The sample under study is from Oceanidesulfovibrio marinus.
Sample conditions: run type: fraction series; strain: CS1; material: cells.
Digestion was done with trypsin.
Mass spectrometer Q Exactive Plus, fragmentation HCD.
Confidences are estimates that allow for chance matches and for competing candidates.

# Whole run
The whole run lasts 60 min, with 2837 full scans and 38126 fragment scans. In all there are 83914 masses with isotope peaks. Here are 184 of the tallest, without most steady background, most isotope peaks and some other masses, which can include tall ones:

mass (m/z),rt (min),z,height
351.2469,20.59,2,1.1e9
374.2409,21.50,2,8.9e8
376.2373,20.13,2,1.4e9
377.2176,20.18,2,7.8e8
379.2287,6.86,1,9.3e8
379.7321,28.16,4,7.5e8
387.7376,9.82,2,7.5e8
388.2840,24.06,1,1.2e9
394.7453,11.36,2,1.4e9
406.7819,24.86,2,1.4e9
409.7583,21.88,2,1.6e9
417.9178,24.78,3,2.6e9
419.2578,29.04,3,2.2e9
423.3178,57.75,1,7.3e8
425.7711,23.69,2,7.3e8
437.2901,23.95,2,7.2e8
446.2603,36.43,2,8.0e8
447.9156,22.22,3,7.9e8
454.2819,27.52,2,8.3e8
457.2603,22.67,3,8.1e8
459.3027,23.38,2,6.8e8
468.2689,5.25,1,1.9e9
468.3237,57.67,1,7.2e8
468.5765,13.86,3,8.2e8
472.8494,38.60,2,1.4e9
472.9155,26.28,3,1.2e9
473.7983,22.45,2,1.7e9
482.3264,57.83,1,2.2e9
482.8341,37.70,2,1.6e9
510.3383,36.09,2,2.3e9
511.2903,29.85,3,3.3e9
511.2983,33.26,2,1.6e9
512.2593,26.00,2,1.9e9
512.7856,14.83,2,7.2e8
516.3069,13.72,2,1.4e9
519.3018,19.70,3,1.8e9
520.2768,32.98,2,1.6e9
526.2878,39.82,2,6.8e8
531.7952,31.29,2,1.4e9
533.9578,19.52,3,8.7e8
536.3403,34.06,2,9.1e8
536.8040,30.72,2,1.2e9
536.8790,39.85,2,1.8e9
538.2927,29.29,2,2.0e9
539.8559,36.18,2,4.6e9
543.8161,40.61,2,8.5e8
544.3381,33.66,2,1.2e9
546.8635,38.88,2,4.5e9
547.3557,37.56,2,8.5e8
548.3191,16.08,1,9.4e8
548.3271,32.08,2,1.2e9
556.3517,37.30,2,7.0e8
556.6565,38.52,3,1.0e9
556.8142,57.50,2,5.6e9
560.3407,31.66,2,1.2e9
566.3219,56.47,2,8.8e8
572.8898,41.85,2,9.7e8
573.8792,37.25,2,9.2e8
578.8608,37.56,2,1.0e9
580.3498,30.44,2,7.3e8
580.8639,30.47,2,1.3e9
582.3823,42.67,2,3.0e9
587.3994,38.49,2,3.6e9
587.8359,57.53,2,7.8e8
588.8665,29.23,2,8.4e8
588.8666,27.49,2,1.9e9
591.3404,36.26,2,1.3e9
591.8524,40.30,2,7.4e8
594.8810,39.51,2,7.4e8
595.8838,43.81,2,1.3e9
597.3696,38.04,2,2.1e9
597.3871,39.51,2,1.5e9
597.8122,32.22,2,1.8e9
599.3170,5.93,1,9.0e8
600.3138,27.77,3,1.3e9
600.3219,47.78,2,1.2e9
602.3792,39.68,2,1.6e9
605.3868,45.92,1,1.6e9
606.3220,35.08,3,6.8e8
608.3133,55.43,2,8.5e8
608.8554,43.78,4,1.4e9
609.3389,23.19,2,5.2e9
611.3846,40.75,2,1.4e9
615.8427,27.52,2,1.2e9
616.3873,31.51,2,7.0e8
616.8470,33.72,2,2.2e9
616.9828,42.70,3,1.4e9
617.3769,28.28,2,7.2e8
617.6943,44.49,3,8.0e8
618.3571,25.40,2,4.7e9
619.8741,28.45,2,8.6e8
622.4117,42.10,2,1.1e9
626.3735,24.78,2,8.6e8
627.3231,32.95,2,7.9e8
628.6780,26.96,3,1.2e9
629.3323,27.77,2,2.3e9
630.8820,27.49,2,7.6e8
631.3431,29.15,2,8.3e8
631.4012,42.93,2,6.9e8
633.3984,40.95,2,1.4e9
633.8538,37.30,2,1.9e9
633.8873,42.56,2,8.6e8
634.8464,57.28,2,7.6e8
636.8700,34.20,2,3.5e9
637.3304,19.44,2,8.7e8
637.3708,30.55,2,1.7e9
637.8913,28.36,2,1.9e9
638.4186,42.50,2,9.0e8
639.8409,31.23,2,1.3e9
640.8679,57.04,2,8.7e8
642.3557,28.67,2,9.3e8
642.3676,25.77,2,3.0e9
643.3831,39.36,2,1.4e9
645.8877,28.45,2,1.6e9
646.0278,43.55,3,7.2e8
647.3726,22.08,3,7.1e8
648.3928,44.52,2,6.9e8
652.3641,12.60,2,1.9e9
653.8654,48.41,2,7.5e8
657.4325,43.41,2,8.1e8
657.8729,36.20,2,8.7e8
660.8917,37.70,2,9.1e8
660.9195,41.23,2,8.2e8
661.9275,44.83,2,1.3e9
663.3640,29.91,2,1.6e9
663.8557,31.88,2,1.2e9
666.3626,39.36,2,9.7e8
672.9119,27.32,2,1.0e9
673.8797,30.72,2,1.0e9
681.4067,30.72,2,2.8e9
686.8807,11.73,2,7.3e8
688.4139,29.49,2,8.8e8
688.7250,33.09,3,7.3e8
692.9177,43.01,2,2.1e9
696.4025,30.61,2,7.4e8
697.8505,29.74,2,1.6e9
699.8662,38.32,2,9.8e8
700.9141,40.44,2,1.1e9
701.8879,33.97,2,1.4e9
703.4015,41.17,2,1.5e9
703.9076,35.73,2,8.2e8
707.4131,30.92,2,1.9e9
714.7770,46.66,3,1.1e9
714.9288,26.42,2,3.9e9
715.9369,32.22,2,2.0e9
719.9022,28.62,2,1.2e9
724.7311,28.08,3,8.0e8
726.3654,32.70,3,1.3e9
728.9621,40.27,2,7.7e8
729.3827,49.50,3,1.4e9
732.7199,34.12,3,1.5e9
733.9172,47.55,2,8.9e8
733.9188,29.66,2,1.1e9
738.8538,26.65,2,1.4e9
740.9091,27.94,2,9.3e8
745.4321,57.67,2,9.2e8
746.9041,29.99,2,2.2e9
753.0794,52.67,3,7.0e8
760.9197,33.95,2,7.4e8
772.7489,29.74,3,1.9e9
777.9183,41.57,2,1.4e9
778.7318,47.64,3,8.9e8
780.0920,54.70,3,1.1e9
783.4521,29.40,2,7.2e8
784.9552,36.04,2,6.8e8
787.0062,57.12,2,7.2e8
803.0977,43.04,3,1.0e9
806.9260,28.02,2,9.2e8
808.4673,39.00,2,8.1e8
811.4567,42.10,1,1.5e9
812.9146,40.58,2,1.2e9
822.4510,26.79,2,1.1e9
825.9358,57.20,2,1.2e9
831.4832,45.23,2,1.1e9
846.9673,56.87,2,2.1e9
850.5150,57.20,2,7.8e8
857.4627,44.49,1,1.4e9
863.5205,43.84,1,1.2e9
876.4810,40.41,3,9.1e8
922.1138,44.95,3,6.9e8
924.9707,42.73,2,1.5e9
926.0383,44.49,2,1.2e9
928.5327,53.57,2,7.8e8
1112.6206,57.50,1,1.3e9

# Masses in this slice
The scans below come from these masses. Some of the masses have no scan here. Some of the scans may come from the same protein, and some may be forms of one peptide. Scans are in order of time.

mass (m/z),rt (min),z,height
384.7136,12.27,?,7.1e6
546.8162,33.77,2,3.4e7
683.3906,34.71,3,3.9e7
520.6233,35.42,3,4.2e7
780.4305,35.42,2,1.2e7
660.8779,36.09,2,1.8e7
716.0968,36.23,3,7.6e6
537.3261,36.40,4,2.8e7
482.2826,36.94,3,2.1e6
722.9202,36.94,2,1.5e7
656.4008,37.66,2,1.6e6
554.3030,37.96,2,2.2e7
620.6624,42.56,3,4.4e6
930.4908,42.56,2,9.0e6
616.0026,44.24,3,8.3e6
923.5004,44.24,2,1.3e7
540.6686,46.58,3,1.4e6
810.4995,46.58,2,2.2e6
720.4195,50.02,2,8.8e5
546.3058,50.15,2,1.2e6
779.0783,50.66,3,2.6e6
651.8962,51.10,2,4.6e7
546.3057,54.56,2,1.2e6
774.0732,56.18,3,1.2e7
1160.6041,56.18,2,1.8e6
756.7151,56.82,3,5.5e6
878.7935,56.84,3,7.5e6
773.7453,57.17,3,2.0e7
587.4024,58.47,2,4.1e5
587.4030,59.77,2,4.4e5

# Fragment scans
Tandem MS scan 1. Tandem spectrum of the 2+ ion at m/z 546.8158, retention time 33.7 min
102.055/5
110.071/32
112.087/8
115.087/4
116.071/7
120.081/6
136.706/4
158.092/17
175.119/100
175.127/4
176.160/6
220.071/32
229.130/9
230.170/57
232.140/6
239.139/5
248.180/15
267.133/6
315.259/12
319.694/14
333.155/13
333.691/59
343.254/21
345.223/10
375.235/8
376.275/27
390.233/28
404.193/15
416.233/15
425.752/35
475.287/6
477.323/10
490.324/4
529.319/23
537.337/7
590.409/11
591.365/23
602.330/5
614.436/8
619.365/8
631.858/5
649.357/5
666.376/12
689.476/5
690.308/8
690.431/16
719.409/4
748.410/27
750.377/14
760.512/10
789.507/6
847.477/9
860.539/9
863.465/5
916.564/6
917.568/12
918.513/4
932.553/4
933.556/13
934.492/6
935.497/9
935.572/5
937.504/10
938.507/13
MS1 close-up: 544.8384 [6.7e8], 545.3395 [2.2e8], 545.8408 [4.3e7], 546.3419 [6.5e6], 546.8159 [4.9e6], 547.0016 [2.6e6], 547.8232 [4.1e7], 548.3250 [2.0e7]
Annotation:
* 102.055 = Imm-E
* 112.087 = Imm-R-NH3
* 120.081 = Imm-F
* 158.092 = y1-NH3
* 175.119 = y1
* 229.130 = y2-NH3
* 230.170 = intact tag
* 315.259 = a1
* 343.254 = b1
* 345.223 = y3
* 490.324 = b2
* 591.365 = a3
* 619.365 = b3
* 748.410 = b4
* 750.377 = y6
* 847.477 = b5
* 918.513 = b6
Call: [+229.1629]-IFEEVAR [99%]
From: MBL fold metallo-hydrolase (E8L03_03655, A0ABX6NCK7)

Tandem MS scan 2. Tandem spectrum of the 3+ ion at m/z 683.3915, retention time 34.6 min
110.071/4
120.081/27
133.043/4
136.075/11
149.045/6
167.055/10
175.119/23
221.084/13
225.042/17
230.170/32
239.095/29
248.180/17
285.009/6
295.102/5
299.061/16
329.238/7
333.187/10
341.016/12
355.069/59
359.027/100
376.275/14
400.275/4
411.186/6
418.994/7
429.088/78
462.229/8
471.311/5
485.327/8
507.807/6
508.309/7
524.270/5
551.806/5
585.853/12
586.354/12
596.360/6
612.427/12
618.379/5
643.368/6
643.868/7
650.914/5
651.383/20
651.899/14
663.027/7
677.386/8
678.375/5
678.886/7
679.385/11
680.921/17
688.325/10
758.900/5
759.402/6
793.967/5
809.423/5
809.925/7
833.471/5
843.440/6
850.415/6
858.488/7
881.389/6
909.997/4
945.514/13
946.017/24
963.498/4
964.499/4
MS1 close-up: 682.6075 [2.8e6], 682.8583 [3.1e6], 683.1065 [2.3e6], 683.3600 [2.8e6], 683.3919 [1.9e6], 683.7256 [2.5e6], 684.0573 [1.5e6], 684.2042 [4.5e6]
Annotation:
* 120.081 = Imm-F
* 175.119 = y1
* 230.170 = intact tag
* 333.187 = y3
* 400.275 = b2
* 462.229 = y4
* 471.311 = b3
* 551.806 = y8²⁺
* 618.379 = b4
* 677.386 = prec-H2O³⁺
* 680.921 = b9²⁺
* 688.325 = y6
* 793.967 = b11²⁺
* 833.471 = b6
* 858.488 = b12²⁺
Call: [+229.1629]-GLAFSQLGK[+229.1629]PEEASR [99%]
From: MBL fold metallo-hydrolase (E8L03_03655, A0ABX6NCK7)

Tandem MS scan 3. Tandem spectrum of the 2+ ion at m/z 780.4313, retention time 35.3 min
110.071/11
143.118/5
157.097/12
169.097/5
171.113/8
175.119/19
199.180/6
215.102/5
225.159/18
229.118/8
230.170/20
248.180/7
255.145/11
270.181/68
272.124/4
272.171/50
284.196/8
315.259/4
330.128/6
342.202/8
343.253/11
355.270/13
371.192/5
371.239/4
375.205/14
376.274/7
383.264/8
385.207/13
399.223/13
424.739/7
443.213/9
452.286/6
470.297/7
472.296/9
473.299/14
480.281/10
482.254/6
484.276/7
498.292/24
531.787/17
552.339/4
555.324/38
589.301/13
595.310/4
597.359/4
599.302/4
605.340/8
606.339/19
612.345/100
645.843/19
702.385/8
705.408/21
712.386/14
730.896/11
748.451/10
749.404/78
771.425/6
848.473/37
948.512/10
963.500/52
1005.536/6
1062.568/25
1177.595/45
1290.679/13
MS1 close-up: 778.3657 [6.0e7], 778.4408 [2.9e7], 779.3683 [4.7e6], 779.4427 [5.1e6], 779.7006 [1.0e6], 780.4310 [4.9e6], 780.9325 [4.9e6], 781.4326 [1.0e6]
Annotation:
* 110.071 = Imm-H
* 143.118 = internal-GL-CO
* 157.097 = b2
* 171.113 = internal-GL
* 175.119 = y1
* 215.102 = internal-DV
* 229.118 = internal-LD
* 255.145 = y2-NH3
* 270.181 = b3
* 272.171 = y2
* 284.196 = internal-GLL
* 330.128 = internal-DVD
* 342.202 = internal-LLD
* 355.270 = a4
* 371.239 = y3
* 375.205 = y7²⁺
* 383.264 = b4
* 399.223 = internal-GLLD
* 424.739 = y8²⁺
* 443.213 = internal-LDVD
* 470.297 = a5
* 480.281 = b5-H2O
* 482.254 = y9²⁺
* 498.292 = b5
* 531.787 = y10²⁺
* 555.324 = y5
* 589.301 = y11²⁺
* 595.310 = b12²⁺
* 597.359 = b6
* 612.345 = y6
* 645.843 = y12²⁺
* 702.385 = y13²⁺
* 712.386 = b7
* 730.896 = y14²⁺
* 749.404 = y7
* 771.425 = prec-H2O²⁺
* 848.473 = y8
* 948.512 = b9
* 963.500 = y9
* 1005.536 = b10
* 1062.568 = y10
* 1177.595 = y11
* 1290.679 = y12
Call: VGLLDVDVHGPSVPR [99%]
From: Iron-sulfur cluster carrier protein (DQK91_17290, A0A6P1ZEL3)

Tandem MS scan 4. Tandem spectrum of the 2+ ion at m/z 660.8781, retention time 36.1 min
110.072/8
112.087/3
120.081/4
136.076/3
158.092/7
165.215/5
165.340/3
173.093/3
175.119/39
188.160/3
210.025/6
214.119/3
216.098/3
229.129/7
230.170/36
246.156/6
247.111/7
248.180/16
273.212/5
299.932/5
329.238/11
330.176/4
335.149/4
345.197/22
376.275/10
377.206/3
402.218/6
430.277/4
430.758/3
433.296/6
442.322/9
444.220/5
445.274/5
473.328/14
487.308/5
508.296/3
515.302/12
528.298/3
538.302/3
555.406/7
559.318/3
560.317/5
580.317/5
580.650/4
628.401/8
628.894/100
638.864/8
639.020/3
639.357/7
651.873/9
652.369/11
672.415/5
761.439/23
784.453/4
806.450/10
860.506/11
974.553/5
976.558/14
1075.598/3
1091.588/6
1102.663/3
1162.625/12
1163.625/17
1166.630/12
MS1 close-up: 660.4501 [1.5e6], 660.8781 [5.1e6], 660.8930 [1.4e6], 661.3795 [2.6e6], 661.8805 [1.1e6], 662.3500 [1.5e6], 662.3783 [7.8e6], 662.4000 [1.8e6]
Annotation:
* 112.087 = Imm-R-NH3
* 120.081 = Imm-F
* 158.092 = y1-NH3
* 175.119 = y1
* 229.129 = y2-NH3
* 230.170 = intact tag
* 246.156 = y2
* 330.176 = y3-NH3
* 345.197 = b1
* 402.218 = b2
* 444.220 = y4-NH3
* 487.308 = a3
* 515.302 = b3
* 560.317 = y5
* 651.873 = prec-H2O²⁺
* 652.369 = prec-NH3²⁺
* 761.439 = b5
* 806.450 = y7
* 860.506 = b6
* 974.553 = b7
* 976.558 = y9
* 1075.598 = b8
Call: [+229.1629]-DGLFVVNTAR [99%]
From: C-terminal binding protein (DQK91_15295, A0A6P1ZD28)

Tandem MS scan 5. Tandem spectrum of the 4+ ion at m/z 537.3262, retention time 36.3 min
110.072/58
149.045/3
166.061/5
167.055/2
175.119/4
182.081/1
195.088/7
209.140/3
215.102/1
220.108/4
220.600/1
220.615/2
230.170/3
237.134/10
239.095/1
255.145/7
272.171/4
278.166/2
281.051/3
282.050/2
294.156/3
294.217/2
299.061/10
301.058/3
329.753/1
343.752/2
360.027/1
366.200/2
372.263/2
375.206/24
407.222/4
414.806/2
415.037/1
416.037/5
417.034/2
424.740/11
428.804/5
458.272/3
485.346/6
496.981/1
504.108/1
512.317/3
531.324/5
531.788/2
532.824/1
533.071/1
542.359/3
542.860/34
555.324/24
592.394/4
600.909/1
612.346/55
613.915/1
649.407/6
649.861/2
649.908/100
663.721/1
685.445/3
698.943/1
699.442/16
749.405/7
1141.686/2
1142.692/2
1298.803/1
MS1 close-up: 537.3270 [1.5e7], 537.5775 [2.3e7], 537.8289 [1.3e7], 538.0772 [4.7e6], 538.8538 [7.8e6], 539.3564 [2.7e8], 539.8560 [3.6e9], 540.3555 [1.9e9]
Compared with scan 3, the neutral mass is about 586.43 Da heavier. The peaks in common include that scan's y1, y2, y5, y6, y7, y7²⁺, y8²⁺ and y10²⁺. Shifted by that mass: scan 3's b7 to 1298.803 (b8 here).
Annotation:
* 110.072 = Imm-H
* 175.119 = y1
* 195.088 = internal-HG
* 209.140 = internal-VH-CO
* 215.102 = internal-DV
* 230.170 = intact tag
* 237.134 = internal-VH
* 255.145 = y2-NH3
* 272.171 = y2
* 278.166 = y5²⁺
* 294.156 = internal-VHG
* 294.217 = b1²⁺
* 343.752 = b2²⁺
* 366.200 = y7-H2O²⁺
* 372.263 = b3²⁺
* 375.206 = y7²⁺
* 424.740 = y8²⁺
* 428.804 = b4²⁺
* 458.272 = y4
* 485.346 = b5²⁺
* 512.317 = b10³⁺
* 531.324 = b11³⁺
* 531.788 = y10²⁺
* 532.824 = prec-H2O⁴⁺
* 533.071 = prec-NH3⁴⁺
* 542.860 = b6²⁺
* 555.324 = y5
* 592.394 = b7²⁺
* 612.346 = y6
* 649.908 = b8²⁺
* 699.442 = b9²⁺
* 749.405 = y7
* 1298.803 = b8
Call: [+229.1629]-K[+229.1629]VGLLDVDVHGPSVPR [99%]
From: Iron-sulfur cluster carrier protein (DQK91_17290, A0A6P1ZEL3)

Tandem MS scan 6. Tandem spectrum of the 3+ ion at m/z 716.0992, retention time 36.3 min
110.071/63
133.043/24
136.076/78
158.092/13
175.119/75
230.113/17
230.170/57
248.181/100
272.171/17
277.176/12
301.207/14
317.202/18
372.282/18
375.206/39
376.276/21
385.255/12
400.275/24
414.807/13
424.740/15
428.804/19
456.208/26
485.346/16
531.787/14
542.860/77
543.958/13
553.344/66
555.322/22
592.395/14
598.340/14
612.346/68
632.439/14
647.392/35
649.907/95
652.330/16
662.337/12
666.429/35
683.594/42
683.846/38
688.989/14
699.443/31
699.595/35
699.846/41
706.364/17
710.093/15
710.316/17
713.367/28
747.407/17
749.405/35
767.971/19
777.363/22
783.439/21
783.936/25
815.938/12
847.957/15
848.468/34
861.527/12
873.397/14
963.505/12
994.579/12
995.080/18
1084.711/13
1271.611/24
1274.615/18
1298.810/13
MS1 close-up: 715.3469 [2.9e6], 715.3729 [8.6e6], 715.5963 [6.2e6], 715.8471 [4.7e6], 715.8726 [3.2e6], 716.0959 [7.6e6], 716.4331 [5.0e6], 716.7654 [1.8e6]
Same neutral mass as scan 5, at another charge and at about the same time. The peaks in common include scan 5's y1, y2, y5, y6, y7, y7²⁺, y8²⁺ and y10²⁺.
Annotation:
* 110.071 = Imm-H
* 158.092 = y1-NH3
* 175.119 = y1
* 230.170 = intact tag
* 272.171 = y2
* 375.206 = y7²⁺
* 424.740 = y8²⁺
* 428.804 = b4²⁺
* 485.346 = b5²⁺
* 531.787 = y10²⁺
* 542.860 = b6²⁺
* 555.322 = y5
* 592.395 = b7²⁺
* 612.346 = y6
* 649.907 = b8²⁺
* 699.443 = b9²⁺
* 710.093 = prec-H2O³⁺
* 749.405 = y7
* 767.971 = b10²⁺
* 848.468 = y8
* 963.505 = y9
* 1084.711 = b6
* 1298.810 = b8
Call: [+229.1629]-K[+229.1629]VGLLDVDVHGPSVPR [99%]
From: Iron-sulfur cluster carrier protein (DQK91_17290, A0A6P1ZEL3)

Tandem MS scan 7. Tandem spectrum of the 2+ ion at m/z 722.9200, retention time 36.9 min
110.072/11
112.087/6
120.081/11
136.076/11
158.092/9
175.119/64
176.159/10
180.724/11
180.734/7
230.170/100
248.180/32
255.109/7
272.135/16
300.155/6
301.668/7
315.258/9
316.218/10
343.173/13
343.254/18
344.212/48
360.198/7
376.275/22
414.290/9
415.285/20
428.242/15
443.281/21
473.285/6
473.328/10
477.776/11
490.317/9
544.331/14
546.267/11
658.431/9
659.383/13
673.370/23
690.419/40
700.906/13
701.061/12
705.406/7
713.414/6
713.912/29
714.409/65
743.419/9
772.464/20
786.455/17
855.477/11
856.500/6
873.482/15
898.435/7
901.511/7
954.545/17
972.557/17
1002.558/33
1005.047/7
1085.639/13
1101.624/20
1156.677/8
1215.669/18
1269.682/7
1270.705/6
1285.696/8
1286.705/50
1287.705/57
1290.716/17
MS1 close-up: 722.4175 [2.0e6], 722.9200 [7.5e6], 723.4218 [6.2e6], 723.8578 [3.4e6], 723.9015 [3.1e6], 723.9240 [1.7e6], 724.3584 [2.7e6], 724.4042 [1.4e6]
Annotation:
* 112.087 = Imm-R-NH3
* 158.092 = y1-NH3
* 175.119 = y1
* 230.170 = intact tag
* 272.135 = y2-NH3
* 316.218 = a1
* 343.173 = y3-NH3
* 344.212 = b1
* 360.198 = y3
* 415.285 = a2
* 443.281 = b2
* 473.285 = y4
* 544.331 = b3
* 659.383 = y6
* 673.370 = b4
* 713.912 = prec-H2O²⁺
* 714.409 = prec-NH3²⁺
* 772.464 = y7
* 786.455 = b5
* 855.477 = b6-H2O
* 873.482 = b6
* 901.511 = y8
* 954.545 = b7-H2O
* 972.557 = b7
* 1002.558 = y9
* 1085.639 = b8
* 1101.624 = y10
* 1156.677 = b9
Call: [+229.1629]-NVTELSVLANR [99%]
From: histidine kinase (E8L03_19595, A0ABX6NK05)

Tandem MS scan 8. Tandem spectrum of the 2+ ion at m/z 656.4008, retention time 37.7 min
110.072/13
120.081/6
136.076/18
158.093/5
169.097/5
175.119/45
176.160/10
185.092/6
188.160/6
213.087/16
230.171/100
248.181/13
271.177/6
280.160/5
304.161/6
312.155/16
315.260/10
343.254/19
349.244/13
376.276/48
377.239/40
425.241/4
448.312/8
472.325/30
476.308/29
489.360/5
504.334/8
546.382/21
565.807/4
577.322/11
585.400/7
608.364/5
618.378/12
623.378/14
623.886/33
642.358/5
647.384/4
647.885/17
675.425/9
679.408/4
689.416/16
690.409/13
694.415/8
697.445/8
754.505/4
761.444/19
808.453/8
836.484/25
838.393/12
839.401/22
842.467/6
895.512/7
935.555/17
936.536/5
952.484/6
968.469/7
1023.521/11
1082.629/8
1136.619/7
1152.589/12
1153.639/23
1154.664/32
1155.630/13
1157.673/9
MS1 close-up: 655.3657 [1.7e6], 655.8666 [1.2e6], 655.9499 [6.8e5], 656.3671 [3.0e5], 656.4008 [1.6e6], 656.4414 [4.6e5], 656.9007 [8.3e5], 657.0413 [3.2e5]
Annotation:
* 120.081 = Imm-F
* 230.171 = intact tag
* 349.244 = a1
* 376.276 = y1
* 377.239 = b1
* 448.312 = a2
* 476.308 = b2
* 504.334 = y2
* 618.378 = y3
* 623.378 = b3
* 647.885 = prec-NH3²⁺
* 689.416 = y4
* 694.415 = b4
* 808.453 = b5
* 836.484 = y5
* 935.555 = y6
Call: [+229.1629]-FVFANQK[+229.1629] [90%]
From: histidine kinase (E8L03_19595, A0ABX6NK05)
Probably mixed in: [+229.1629]-VTM[+15.9949]LAPSQGYEGIK[+229.1629], 3+, precursor 656.70. Ions: y2 489.360, y3 546.382, b3 577.322, y4 675.425, b4 690.409, b5 761.444, y6 895.512

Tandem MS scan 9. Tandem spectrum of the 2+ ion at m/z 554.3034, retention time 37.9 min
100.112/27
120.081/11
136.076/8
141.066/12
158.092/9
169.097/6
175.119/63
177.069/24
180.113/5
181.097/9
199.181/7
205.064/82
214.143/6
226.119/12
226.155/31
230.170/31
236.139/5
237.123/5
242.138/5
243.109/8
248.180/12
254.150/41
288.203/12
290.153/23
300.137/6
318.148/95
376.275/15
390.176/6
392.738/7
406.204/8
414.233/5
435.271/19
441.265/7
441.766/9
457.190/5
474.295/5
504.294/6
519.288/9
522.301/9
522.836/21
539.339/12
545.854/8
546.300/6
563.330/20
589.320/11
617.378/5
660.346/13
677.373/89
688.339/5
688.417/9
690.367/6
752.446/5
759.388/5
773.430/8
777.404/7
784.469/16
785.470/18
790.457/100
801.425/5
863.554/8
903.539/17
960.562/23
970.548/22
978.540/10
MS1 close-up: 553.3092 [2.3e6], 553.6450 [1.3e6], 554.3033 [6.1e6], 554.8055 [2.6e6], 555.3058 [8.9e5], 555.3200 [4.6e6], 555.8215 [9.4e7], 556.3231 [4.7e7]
Annotation:
* 120.081 = Imm-F
* 141.066 = b2-CH4SO
* 158.092 = y1-NH3
* 175.119 = y1
* 177.069 = a2
* 205.064 = b2
* 243.109 = internal-NQ
* 254.150 = b3-CH4SO
* 288.203 = y2
* 290.153 = a3
* 300.137 = b3-H2O
* 318.148 = b3
* 390.176 = internal-NQF
* 435.271 = y3
* 522.301 = prec-CH4SO²⁺
* 546.300 = y4-NH3
* 563.330 = y4
* 660.346 = y5-NH3
* 677.373 = y5
* 773.430 = y6-NH3
* 790.457 = y6
* 903.539 = y7
* 960.562 = y8
Call: M[+15.9949]GLINQFLR [99%]
From: Iron-sulfur cluster carrier protein (DQK91_17290, A0A6P1ZEL3)

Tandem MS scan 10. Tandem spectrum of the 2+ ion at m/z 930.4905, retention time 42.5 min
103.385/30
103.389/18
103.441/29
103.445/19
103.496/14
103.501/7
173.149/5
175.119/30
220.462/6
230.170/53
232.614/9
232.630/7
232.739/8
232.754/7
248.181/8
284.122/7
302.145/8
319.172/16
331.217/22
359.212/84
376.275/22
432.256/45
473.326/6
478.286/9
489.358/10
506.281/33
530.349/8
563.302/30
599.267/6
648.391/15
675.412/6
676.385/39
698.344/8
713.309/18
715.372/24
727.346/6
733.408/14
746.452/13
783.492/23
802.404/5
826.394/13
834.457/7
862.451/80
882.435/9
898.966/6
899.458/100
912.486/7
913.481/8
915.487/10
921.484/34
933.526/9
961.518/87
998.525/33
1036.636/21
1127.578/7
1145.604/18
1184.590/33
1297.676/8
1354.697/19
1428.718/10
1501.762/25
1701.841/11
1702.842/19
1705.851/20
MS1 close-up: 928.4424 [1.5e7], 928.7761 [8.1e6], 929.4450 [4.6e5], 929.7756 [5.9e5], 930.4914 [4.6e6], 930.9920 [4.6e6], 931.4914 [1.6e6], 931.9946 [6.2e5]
Annotation:
* 175.119 = y1
* 230.170 = intact tag
* 284.122 = internal-PGE
* 302.145 = y3-NH3
* 319.172 = y3
* 331.217 = a1
* 359.212 = b1
* 432.256 = y4
* 478.286 = a2
* 506.281 = b2
* 563.302 = b3
* 648.391 = a4
* 676.385 = b4
* 698.344 = y7-NH3
* 715.372 = y7
* 733.408 = b5
* 802.404 = y8
* 834.457 = a6
* 862.451 = b6
* 882.435 = y9-NH3
* 899.458 = y9
* 921.484 = prec-H2O²⁺
* 933.526 = a7
* 961.518 = b7
* 998.525 = y10
* 1127.578 = y11
* 1145.604 = b9
* 1184.590 = y12
* 1297.676 = y13
* 1354.697 = y14
* 1428.718 = b12
* 1501.762 = y15
Call: [+229.1629]-EFGLGEVPSPGEIGSR [99%]
From: MBL fold metallo-hydrolase (E8L03_03655, A0ABX6NCK7)

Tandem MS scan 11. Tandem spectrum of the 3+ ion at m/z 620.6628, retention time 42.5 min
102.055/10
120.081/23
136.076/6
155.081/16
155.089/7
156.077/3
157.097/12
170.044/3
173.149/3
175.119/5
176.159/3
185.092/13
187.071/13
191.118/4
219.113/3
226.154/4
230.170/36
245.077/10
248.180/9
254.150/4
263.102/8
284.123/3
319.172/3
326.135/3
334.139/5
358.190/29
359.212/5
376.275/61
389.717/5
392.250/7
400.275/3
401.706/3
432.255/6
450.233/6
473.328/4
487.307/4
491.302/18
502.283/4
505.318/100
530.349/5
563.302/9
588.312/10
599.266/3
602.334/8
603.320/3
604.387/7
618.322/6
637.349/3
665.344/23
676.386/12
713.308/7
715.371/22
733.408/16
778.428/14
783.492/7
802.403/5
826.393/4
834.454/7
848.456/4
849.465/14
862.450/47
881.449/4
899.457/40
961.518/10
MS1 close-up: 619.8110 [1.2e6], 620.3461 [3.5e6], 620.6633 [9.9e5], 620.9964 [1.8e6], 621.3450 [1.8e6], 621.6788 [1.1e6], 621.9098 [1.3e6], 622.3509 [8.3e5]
Same neutral mass as scan 10, in a different charge state and at about the same time. Recurring here: that scan's b6, b7, y1, y3, y4, y7, y8 and y9.
Annotation:
* 102.055 = Imm-E
* 120.081 = Imm-F
* 175.119 = y1
* 230.170 = intact tag
* 284.123 = internal-PGE
* 319.172 = y3
* 358.190 = y7²⁺
* 359.212 = b1
* 401.706 = y8²⁺
* 432.255 = y4
* 450.233 = y9²⁺
* 563.302 = b3
* 618.322 = y6
* 676.386 = b4
* 715.371 = y7
* 733.408 = b5
* 802.403 = y8
* 834.454 = a6
* 862.450 = b6
* 881.449 = y9-H2O
* 899.457 = y9
* 961.518 = b7
Call: [+229.1629]-EFGLGEVPSPGEIGSR [99%]
From: MBL fold metallo-hydrolase (E8L03_03655, A0ABX6NCK7)

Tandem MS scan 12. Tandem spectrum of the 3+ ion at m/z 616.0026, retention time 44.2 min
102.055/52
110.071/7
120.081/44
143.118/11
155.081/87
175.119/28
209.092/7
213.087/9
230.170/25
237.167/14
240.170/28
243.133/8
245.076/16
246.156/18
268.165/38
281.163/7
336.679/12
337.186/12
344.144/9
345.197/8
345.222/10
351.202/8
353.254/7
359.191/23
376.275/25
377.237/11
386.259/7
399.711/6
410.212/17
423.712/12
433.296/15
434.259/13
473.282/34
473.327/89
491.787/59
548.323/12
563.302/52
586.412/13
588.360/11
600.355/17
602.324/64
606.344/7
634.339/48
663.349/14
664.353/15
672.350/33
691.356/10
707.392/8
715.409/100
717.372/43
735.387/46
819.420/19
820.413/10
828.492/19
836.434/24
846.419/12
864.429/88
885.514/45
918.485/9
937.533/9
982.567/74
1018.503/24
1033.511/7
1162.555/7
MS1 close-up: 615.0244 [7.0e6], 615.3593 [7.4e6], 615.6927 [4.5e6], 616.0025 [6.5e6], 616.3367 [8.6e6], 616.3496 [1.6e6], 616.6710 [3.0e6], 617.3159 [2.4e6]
Annotation:
* 102.055 = Imm-E
* 120.081 = Imm-F
* 155.081 = internal-PG
* 175.119 = y1
* 230.170 = intact tag
* 243.133 = internal-LE
* 246.156 = y2
* 268.165 = internal-PGI
* 345.222 = y3
* 377.237 = b1
* 434.259 = b2
* 473.282 = y4
* 491.787 = y9²⁺
* 563.302 = b3
* 602.324 = y5
* 606.344 = a4
* 634.339 = b4
* 707.392 = a5
* 715.409 = y6
* 717.372 = b5-H2O
* 735.387 = b5
* 828.492 = y7
* 836.434 = a6
* 846.419 = b6-H2O
* 864.429 = b6
* 885.514 = y8
* 982.567 = y9
* 1018.503 = b8
Call: [+229.1629]-FGEATEPGILEQVAR [99%]
From: MBL fold metallo-hydrolase (E8L03_03655, A0ABX6NCK7)

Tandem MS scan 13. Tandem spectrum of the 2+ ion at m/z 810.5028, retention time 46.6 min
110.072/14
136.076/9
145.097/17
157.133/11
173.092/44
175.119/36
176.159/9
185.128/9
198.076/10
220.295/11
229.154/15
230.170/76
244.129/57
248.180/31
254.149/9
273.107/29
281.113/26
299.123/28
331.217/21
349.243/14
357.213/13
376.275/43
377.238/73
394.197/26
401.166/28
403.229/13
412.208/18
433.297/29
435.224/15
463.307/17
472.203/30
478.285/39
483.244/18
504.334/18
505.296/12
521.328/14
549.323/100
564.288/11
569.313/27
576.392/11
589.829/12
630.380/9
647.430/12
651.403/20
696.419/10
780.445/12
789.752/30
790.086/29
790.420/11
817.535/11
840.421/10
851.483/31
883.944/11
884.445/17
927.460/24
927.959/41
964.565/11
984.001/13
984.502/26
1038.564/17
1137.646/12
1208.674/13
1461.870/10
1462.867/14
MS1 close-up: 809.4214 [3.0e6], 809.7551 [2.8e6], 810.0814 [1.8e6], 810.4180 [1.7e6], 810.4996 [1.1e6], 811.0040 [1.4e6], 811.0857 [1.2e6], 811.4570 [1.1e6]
Annotation:
* 230.170 = intact tag
* 349.243 = a1
* 376.275 = y1
* 377.238 = b1
* 463.307 = y2
* 505.296 = b2
* 521.328 = y9-NH3²⁺
* 576.392 = y3
* 647.430 = y4
* 817.535 = y6
Call: [+229.1629]-FQGAGLGLAISK[+229.1629] [90%]
From: histidine kinase (E8L03_19595, A0ABX6NK05)

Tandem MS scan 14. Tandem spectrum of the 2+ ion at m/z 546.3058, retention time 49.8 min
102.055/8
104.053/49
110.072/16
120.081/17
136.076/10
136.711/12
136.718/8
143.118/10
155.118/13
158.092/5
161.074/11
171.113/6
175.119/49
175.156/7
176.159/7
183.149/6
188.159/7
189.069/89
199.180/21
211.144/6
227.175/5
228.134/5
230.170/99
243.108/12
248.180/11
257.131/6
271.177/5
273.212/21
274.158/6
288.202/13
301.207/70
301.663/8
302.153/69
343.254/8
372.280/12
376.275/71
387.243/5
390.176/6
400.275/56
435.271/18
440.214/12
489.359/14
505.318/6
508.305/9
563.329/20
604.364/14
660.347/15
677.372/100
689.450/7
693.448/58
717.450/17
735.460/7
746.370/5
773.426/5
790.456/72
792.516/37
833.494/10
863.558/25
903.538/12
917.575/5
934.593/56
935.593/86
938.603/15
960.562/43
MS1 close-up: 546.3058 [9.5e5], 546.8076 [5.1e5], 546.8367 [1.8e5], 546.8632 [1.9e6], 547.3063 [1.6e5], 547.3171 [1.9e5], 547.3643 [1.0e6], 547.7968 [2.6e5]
Against scan 9, the neutral mass is about 16.00 Da lighter. Recurring here: that scan's y1, y2, y3, y4, y5, y6, y7 and y8. Moved by the same mass: scan 9's b2 to 189.069, b3 to 302.153.
Annotation:
* 104.053 = Imm-M
* 120.081 = Imm-F
* 158.092 = y1-NH3
* 161.074 = a2
* 175.119 = y1
* 189.069 = b2
* 271.177 = y2-NH3
* 274.158 = a3
* 288.202 = y2
* 302.153 = b3
* 390.176 = internal-NQF
* 435.271 = y3
* 563.329 = y4
* 660.347 = y5-NH3
* 677.372 = y5
* 773.426 = y6-NH3
* 790.456 = y6
* 903.538 = y7
* 960.562 = y8
Call: MGLINQFLR [99%]
From: Iron-sulfur cluster carrier protein (DQK91_17290, A0A6P1ZEL3)

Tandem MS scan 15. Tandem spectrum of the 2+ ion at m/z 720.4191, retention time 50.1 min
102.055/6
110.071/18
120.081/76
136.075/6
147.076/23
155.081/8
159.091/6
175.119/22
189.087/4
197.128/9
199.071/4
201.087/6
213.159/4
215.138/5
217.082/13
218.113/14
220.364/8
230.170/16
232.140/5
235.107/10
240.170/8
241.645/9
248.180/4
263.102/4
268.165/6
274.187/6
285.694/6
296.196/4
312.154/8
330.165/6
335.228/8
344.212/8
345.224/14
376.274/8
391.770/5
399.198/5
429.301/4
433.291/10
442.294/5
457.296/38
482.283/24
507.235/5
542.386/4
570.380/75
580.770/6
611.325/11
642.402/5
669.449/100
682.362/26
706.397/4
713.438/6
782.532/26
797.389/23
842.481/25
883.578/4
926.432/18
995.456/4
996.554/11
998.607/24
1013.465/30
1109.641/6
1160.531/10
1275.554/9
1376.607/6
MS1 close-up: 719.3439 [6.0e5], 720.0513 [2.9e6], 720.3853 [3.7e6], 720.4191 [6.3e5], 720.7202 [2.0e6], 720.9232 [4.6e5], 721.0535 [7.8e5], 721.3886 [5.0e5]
Annotation:
* 102.055 = Imm-E
* 147.076 = y1
* 201.087 = y2-NH3
* 218.113 = y2
* 230.170 = intact tag
* 642.402 = b4
* 713.438 = b5
* 842.481 = b6
* 996.554 = b8
* 1109.641 = b9
Call: [+229.1629]-LGEIAEPGILAQ [85%]
From: MBL fold metallo-hydrolase (E8L03_03655, A0ABX6NCK7)

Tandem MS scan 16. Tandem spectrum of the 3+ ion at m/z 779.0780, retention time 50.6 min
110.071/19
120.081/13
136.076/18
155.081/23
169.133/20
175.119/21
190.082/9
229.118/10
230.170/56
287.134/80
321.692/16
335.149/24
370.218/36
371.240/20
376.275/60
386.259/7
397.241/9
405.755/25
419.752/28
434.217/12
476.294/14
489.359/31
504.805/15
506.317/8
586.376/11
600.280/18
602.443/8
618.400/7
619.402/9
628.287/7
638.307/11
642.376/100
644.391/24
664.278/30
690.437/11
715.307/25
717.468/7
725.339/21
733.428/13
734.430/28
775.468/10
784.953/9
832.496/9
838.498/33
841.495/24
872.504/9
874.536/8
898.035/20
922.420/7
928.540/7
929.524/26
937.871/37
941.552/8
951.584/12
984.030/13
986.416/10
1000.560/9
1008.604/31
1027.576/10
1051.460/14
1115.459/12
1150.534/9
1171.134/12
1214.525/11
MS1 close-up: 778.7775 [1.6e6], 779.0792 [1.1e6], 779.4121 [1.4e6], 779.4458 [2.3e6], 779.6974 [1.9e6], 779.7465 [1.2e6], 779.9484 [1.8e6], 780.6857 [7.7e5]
Annotation:
* 120.081 = Imm-F
* 175.119 = y1
* 230.170 = intact tag
* 335.149 = y2
* 434.217 = y3
* 638.307 = y5
* 642.376 = b4
* 725.339 = y6
* 838.498 = b6
* 922.420 = y8-CH4SO
* 951.584 = b7
* 986.416 = y8
* 1008.604 = b8
* 1051.460 = y9-CH4SO
* 1115.459 = y9
* 1150.534 = y10-CH4SO
* 1214.525 = y10
Call: [+229.1629]-QLGNPVIGIVENM[+15.9949]SGFVC[+57.0215]R [99%]
From: Iron-sulfur cluster carrier protein (DQK91_17290, A0A6P1ZEL3)

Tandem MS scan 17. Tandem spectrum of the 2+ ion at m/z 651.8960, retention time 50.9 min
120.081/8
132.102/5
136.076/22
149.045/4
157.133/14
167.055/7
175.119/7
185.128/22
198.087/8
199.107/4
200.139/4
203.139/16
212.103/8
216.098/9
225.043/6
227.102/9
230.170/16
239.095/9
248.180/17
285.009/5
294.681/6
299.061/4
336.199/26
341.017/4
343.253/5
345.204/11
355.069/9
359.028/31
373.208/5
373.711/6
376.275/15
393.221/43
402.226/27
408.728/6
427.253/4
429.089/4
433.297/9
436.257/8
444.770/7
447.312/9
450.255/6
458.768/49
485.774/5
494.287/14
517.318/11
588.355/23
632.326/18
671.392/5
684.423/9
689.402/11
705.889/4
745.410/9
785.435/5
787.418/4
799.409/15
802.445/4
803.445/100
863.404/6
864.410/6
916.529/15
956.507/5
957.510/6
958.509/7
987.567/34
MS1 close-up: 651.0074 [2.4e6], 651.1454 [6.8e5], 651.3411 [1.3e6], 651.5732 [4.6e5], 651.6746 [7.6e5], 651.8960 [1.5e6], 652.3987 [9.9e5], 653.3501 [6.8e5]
Annotation:
* 132.102 = y1
* 185.128 = y2-H2O
* 203.139 = y2
* 230.170 = intact tag
* 373.208 = internal-TVAT
* 517.318 = b3
* 588.355 = b4
* 671.392 = b5-H2O
* 689.402 = b5
* 785.435 = b6-H2O
* 803.445 = b6
* 916.529 = b7
* 987.567 = b8
Call: [+229.1629]-STVATNIAIAL [99%]
From: Iron-sulfur cluster carrier protein (DQK91_17290, A0A6P1ZEL3)

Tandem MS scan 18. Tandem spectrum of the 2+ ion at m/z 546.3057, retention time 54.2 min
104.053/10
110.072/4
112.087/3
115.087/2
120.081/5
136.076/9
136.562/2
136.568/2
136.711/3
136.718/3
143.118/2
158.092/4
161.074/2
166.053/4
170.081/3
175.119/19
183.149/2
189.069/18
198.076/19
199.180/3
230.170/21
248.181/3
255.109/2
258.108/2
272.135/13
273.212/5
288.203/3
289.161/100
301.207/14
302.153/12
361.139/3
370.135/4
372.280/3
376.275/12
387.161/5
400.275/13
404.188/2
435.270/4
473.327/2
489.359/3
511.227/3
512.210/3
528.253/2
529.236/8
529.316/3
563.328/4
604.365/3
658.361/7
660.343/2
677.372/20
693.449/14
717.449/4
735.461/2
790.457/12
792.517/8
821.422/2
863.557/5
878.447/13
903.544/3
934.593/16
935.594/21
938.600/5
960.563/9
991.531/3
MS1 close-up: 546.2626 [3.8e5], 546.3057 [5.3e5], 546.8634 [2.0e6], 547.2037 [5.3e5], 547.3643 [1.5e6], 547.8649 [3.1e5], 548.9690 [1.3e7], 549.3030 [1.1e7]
Same precursor as scan 14, but 4 min later. The peaks in common include that scan's y1, y2, y3, y4, y5, y6, y7 and y8.
Annotation:
* 104.053 = Imm-M
* 112.087 = Imm-R-NH3
* 120.081 = Imm-F
* 158.092 = y1-NH3
* 161.074 = a2
* 175.119 = y1
* 189.069 = b2
* 288.203 = y2
* 302.153 = b3
* 435.270 = y3
* 563.328 = y4
* 660.343 = y5-NH3
* 677.372 = y5
* 790.457 = y6
* 903.544 = y7
* 960.563 = y8
Call: MGLINQFLR [99%]
From: Iron-sulfur cluster carrier protein (DQK91_17290, A0A6P1ZEL3)

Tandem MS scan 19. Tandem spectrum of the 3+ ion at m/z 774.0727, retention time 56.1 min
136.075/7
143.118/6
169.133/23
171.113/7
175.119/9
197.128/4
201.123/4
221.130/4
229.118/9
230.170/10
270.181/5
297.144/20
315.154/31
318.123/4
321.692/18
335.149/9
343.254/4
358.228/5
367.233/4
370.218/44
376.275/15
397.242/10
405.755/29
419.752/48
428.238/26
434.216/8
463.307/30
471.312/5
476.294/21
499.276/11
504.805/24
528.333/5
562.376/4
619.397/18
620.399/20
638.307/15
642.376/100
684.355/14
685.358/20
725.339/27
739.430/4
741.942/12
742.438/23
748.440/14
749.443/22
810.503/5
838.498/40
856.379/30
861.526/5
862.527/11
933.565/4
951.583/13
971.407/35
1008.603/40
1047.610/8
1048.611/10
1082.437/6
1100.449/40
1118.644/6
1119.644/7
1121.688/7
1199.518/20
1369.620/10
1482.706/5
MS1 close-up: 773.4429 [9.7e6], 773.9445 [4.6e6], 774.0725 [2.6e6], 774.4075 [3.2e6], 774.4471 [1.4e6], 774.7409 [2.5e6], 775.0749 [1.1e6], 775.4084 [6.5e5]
Compared with scan 16, this peptide measures about 15.02 Da lighter. Recurring here: scan 16's b6, b7, b8, y1, y2, y3, y5 and y6. Shifted by that mass: that scan's y8 to 971.407, y9 to 1100.449, y10 to 1199.518.
Annotation:
* 143.118 = internal-LG-CO
* 169.133 = internal-PV-CO
* 171.113 = internal-LG
* 175.119 = y1
* 197.128 = internal-PV
* 201.123 = internal-VE-CO
* 229.118 = internal-VE
* 230.170 = intact tag
* 270.181 = internal-VIG
* 318.123 = y2-NH3
* 335.149 = y2
* 358.228 = b1
* 367.233 = internal-PVIG
* 434.216 = y3
* 471.312 = b2
* 528.333 = b3
* 638.307 = y5
* 642.376 = b4
* 725.339 = y6
* 739.430 = b5
* 810.503 = a6
* 838.498 = b6
* 856.379 = y7
* 933.565 = b7-H2O
* 951.583 = b7
* 971.407 = y8
* 1008.603 = b8
* 1082.437 = y9-H2O
* 1100.449 = y9
* 1121.688 = b9
* 1199.518 = y10
* 1369.620 = y12
* 1482.706 = y13
Call: [+229.1629]-QLGNPVIGIVEN[+0.9840]MSGFVC[+57.0215]R [99%]
From: Iron-sulfur cluster carrier protein (DQK91_17290, A0A6P1ZEL3)

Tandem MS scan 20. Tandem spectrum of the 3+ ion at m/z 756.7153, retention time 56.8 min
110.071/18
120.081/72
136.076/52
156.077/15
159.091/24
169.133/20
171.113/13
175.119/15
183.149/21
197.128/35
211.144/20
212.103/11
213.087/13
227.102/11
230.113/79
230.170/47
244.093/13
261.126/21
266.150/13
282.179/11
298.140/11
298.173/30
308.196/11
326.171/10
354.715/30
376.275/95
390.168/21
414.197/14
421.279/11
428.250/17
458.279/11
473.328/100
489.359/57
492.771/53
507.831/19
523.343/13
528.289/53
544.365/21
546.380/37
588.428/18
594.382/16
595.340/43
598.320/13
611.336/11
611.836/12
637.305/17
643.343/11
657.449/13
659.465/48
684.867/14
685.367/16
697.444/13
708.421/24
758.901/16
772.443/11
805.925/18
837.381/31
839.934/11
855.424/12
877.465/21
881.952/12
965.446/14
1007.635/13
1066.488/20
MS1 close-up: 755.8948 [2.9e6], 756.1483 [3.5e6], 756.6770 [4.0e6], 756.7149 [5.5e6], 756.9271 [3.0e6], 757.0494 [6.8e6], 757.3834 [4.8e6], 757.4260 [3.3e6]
Annotation:
* 110.071 = Imm-H
* 120.081 = Imm-F
* 175.119 = y1
* 230.170 = intact tag
* 298.173 = b3²⁺
* 354.715 = b4²⁺
* 428.250 = b5²⁺
* 458.279 = b2
* 492.771 = b6²⁺
* 528.289 = b7²⁺
* 595.340 = b3
* 637.305 = y5
* 643.343 = b9-H2O²⁺
* 708.421 = b4
* 837.381 = y7
* 965.446 = y8
* 1066.488 = y9
Call: [+229.1629]-LDHLFEAFTQAESNFNR [99%]
From: histidine kinase (E8L03_19595, A0ABX6NK05)

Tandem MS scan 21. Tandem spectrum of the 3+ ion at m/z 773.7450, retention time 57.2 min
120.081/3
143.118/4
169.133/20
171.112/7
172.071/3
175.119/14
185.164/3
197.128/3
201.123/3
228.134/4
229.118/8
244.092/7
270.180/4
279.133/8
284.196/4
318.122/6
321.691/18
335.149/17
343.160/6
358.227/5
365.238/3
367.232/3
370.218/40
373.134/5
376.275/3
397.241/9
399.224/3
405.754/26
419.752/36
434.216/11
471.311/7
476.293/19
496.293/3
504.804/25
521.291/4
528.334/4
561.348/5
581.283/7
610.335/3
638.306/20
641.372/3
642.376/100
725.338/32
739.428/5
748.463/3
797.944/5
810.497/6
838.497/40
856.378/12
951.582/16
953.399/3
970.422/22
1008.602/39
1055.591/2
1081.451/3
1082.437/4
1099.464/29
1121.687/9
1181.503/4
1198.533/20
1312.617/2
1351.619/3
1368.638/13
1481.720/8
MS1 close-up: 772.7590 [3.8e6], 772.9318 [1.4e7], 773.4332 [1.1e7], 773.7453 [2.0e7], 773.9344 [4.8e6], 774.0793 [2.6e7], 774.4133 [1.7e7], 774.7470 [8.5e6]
Compared with scan 19, this peptide measures about 0.98 Da lighter. Recurring here: that scan's b8, b9, y1, y2, y3, y5, y6 and y7. Moved by the same mass: that scan's y8 to 970.422, y9 to 1099.464, y10 to 1198.533, y12 to 1368.638, y13 to 1481.720.
Annotation:
* 120.081 = Imm-F
* 143.118 = internal-LG-CO
* 169.133 = internal-PV-CO
* 171.112 = internal-LG
* 172.071 = internal-GN
* 175.119 = y1
* 197.128 = internal-PV
* 201.123 = internal-VE-CO
* 229.118 = internal-VE
* 244.092 = internal-EN
* 270.180 = internal-VIG
* 284.196 = internal-IGI
* 318.122 = y2-NH3
* 335.149 = y2
* 343.160 = internal-VEN
* 358.227 = b1
* 367.232 = internal-PVIG
* 399.224 = internal-GIVE
* 434.216 = y3
* 471.311 = b2
* 528.334 = b3
* 581.283 = y4
* 638.306 = y5
* 642.376 = b4
* 725.338 = y6
* 739.428 = b5
* 810.497 = a6
* 838.497 = b6
* 856.378 = y7
* 951.582 = b7
* 953.399 = y8-NH3
* 970.422 = y8
* 1008.602 = b8
* 1081.451 = y9-H2O
* 1082.437 = y9-NH3
* 1099.464 = y9
* 1121.687 = b9
* 1181.503 = y10-NH3
* 1198.533 = y10
* 1351.619 = y12-NH3
* 1368.638 = y12
* 1481.720 = y13
Call: [+229.1629]-QLGNPVIGIVENMSGFVC[+57.0215]R [99%]
From: Iron-sulfur cluster carrier protein (DQK91_17290, A0A6P1ZEL3)

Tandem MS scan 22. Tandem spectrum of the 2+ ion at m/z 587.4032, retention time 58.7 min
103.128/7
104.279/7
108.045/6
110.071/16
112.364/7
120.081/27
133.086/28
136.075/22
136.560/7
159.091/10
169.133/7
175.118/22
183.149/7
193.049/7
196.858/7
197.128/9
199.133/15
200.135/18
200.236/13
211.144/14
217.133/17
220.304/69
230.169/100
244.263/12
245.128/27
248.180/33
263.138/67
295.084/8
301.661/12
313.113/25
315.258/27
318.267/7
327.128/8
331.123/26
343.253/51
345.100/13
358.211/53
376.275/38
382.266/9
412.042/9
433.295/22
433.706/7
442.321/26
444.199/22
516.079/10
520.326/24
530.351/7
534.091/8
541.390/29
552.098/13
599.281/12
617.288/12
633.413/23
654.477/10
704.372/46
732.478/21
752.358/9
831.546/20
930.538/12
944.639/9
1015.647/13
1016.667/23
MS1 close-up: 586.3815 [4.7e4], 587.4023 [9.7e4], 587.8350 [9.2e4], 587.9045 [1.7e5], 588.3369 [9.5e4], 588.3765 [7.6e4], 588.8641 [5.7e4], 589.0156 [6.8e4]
Annotation:
* 230.169 = intact tag
* 315.258 = a1
* 343.253 = b1
* 376.275 = y1
* 433.295 = y2
* 442.321 = b2
* 520.326 = y3
* 541.390 = b3
* 633.413 = y4
* 654.477 = b4
* 732.478 = y5
* 831.546 = y6
Call: [+229.1629]-IVVLSGK[+229.1629] [99%]
From: Iron-sulfur cluster carrier protein (DQK91_17290, A0A6P1ZEL3)

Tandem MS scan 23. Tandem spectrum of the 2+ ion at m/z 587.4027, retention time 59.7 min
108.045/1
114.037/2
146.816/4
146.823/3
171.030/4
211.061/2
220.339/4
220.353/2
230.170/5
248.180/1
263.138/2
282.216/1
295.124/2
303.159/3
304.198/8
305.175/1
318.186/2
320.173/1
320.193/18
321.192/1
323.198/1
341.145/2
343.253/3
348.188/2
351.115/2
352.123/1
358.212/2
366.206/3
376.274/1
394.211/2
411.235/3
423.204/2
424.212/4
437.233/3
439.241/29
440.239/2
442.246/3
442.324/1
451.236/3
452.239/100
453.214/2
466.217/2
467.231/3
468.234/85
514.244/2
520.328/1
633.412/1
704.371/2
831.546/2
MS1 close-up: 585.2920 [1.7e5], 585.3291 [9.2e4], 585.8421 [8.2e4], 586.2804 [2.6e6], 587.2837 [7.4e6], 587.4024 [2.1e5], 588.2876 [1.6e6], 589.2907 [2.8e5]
The same precursor as scan 22. Recurring here: that scan's b1, b2, y1, y3, y4 and y6.
Annotation:
* 230.170 = intact tag
* 343.253 = b1
* 376.274 = y1
* 442.324 = b2
* 520.328 = y3
* 633.412 = y4
* 831.546 = y6
Call: [+229.1629]-IVVLSGK[+229.1629] [90%]
From: Iron-sulfur cluster carrier protein (DQK91_17290, A0A6P1ZEL3)

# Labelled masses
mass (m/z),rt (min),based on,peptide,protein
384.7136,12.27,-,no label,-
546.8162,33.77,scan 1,[+229.1629]-IFEEVAR,MBL fold metallo-hydrolase (A0ABX6NCK7)
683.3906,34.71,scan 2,[+229.1629]-GLAFSQLGK[+229.1629]PEEASR,MBL fold metallo-hydrolase (A0ABX6NCK7)
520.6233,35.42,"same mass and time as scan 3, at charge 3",VGLLDVDVHGPSVPR,Iron-sulfur cluster carrier protein (A0A6P1ZEL3)
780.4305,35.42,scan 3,VGLLDVDVHGPSVPR,Iron-sulfur cluster carrier protein (A0A6P1ZEL3)
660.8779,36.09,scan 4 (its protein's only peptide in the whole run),[+229.1629]-DGLFVVNTAR,C-terminal binding protein (A0A6P1ZD28) (rests on one peptide)
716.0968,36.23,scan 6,[+229.1629]-K[+229.1629]VGLLDVDVHGPSVPR,Iron-sulfur cluster carrier protein (A0A6P1ZEL3)
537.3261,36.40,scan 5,[+229.1629]-K[+229.1629]VGLLDVDVHGPSVPR,Iron-sulfur cluster carrier protein (A0A6P1ZEL3)
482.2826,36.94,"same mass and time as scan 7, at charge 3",[+229.1629]-NVTELSVLANR,histidine kinase (A0ABX6NK05)
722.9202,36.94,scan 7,[+229.1629]-NVTELSVLANR,histidine kinase (A0ABX6NK05)
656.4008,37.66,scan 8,[+229.1629]-FVFANQK[+229.1629],histidine kinase (A0ABX6NK05)
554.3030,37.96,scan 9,M[+15.9949]GLINQFLR,Iron-sulfur cluster carrier protein (A0A6P1ZEL3)
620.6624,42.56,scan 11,[+229.1629]-EFGLGEVPSPGEIGSR,MBL fold metallo-hydrolase (A0ABX6NCK7)
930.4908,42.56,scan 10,[+229.1629]-EFGLGEVPSPGEIGSR,MBL fold metallo-hydrolase (A0ABX6NCK7)
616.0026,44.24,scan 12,[+229.1629]-FGEATEPGILEQVAR,MBL fold metallo-hydrolase (A0ABX6NCK7)
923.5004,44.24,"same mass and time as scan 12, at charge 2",[+229.1629]-FGEATEPGILEQVAR,MBL fold metallo-hydrolase (A0ABX6NCK7)
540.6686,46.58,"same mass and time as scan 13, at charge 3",[+229.1629]-FQGAGLGLAISK[+229.1629],histidine kinase (A0ABX6NK05)
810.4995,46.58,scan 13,[+229.1629]-FQGAGLGLAISK[+229.1629],histidine kinase (A0ABX6NK05)
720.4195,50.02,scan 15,[+229.1629]-LGEIAEPGILAQ,MBL fold metallo-hydrolase (A0ABX6NCK7)
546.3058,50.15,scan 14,MGLINQFLR,Iron-sulfur cluster carrier protein (A0A6P1ZEL3)
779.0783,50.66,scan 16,[+229.1629]-QLGNPVIGIVENM[+15.9949]SGFVC[+57.0215]R,Iron-sulfur cluster carrier protein (A0A6P1ZEL3)
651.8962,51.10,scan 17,[+229.1629]-STVATNIAIAL,Iron-sulfur cluster carrier protein (A0A6P1ZEL3)
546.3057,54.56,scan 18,MGLINQFLR,Iron-sulfur cluster carrier protein (A0A6P1ZEL3)
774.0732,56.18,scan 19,[+229.1629]-QLGNPVIGIVEN[+0.9840]MSGFVC[+57.0215]R,Iron-sulfur cluster carrier protein (A0A6P1ZEL3)
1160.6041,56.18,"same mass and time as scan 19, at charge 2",[+229.1629]-QLGNPVIGIVEN[+0.9840]MSGFVC[+57.0215]R,Iron-sulfur cluster carrier protein (A0A6P1ZEL3)
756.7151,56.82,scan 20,[+229.1629]-LDHLFEAFTQAESNFNR,histidine kinase (A0ABX6NK05)
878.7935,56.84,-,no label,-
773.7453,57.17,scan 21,[+229.1629]-QLGNPVIGIVENMSGFVC[+57.0215]R,Iron-sulfur cluster carrier protein (A0A6P1ZEL3)
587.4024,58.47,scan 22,[+229.1629]-IVVLSGK[+229.1629],Iron-sulfur cluster carrier protein (A0A6P1ZEL3)
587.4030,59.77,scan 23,[+229.1629]-IVVLSGK[+229.1629],Iron-sulfur cluster carrier protein (A0A6P1ZEL3)

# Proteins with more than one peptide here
- Scans 1, 2, 10, 11, 12 and 15: 5 peptides of MBL fold metallo-hydrolase (E8L03_03655, A0ABX6NCK7). These scans cover residues 232-243, 267-273, 295-309, 318-332 and 782-797 of its 972 residues.
- Scans 3, 5, 6, 9, 14, 16, 17, 18, 19, 21, 22 and 23: 6 peptides of Iron-sulfur cluster carrier protein (DQK91_17290, A0A6P1ZEL3). These scans cover residues 40-46, 52-62, 68-83, 132-140 and 198-216 of its 412 residues.
- Scans 7, 8, 13 and 20: 4 peptides of histidine kinase (E8L03_19595, A0ABX6NK05). These scans cover residues 128-138, 438-444, 722-738 and 740-751 of its 930 residues.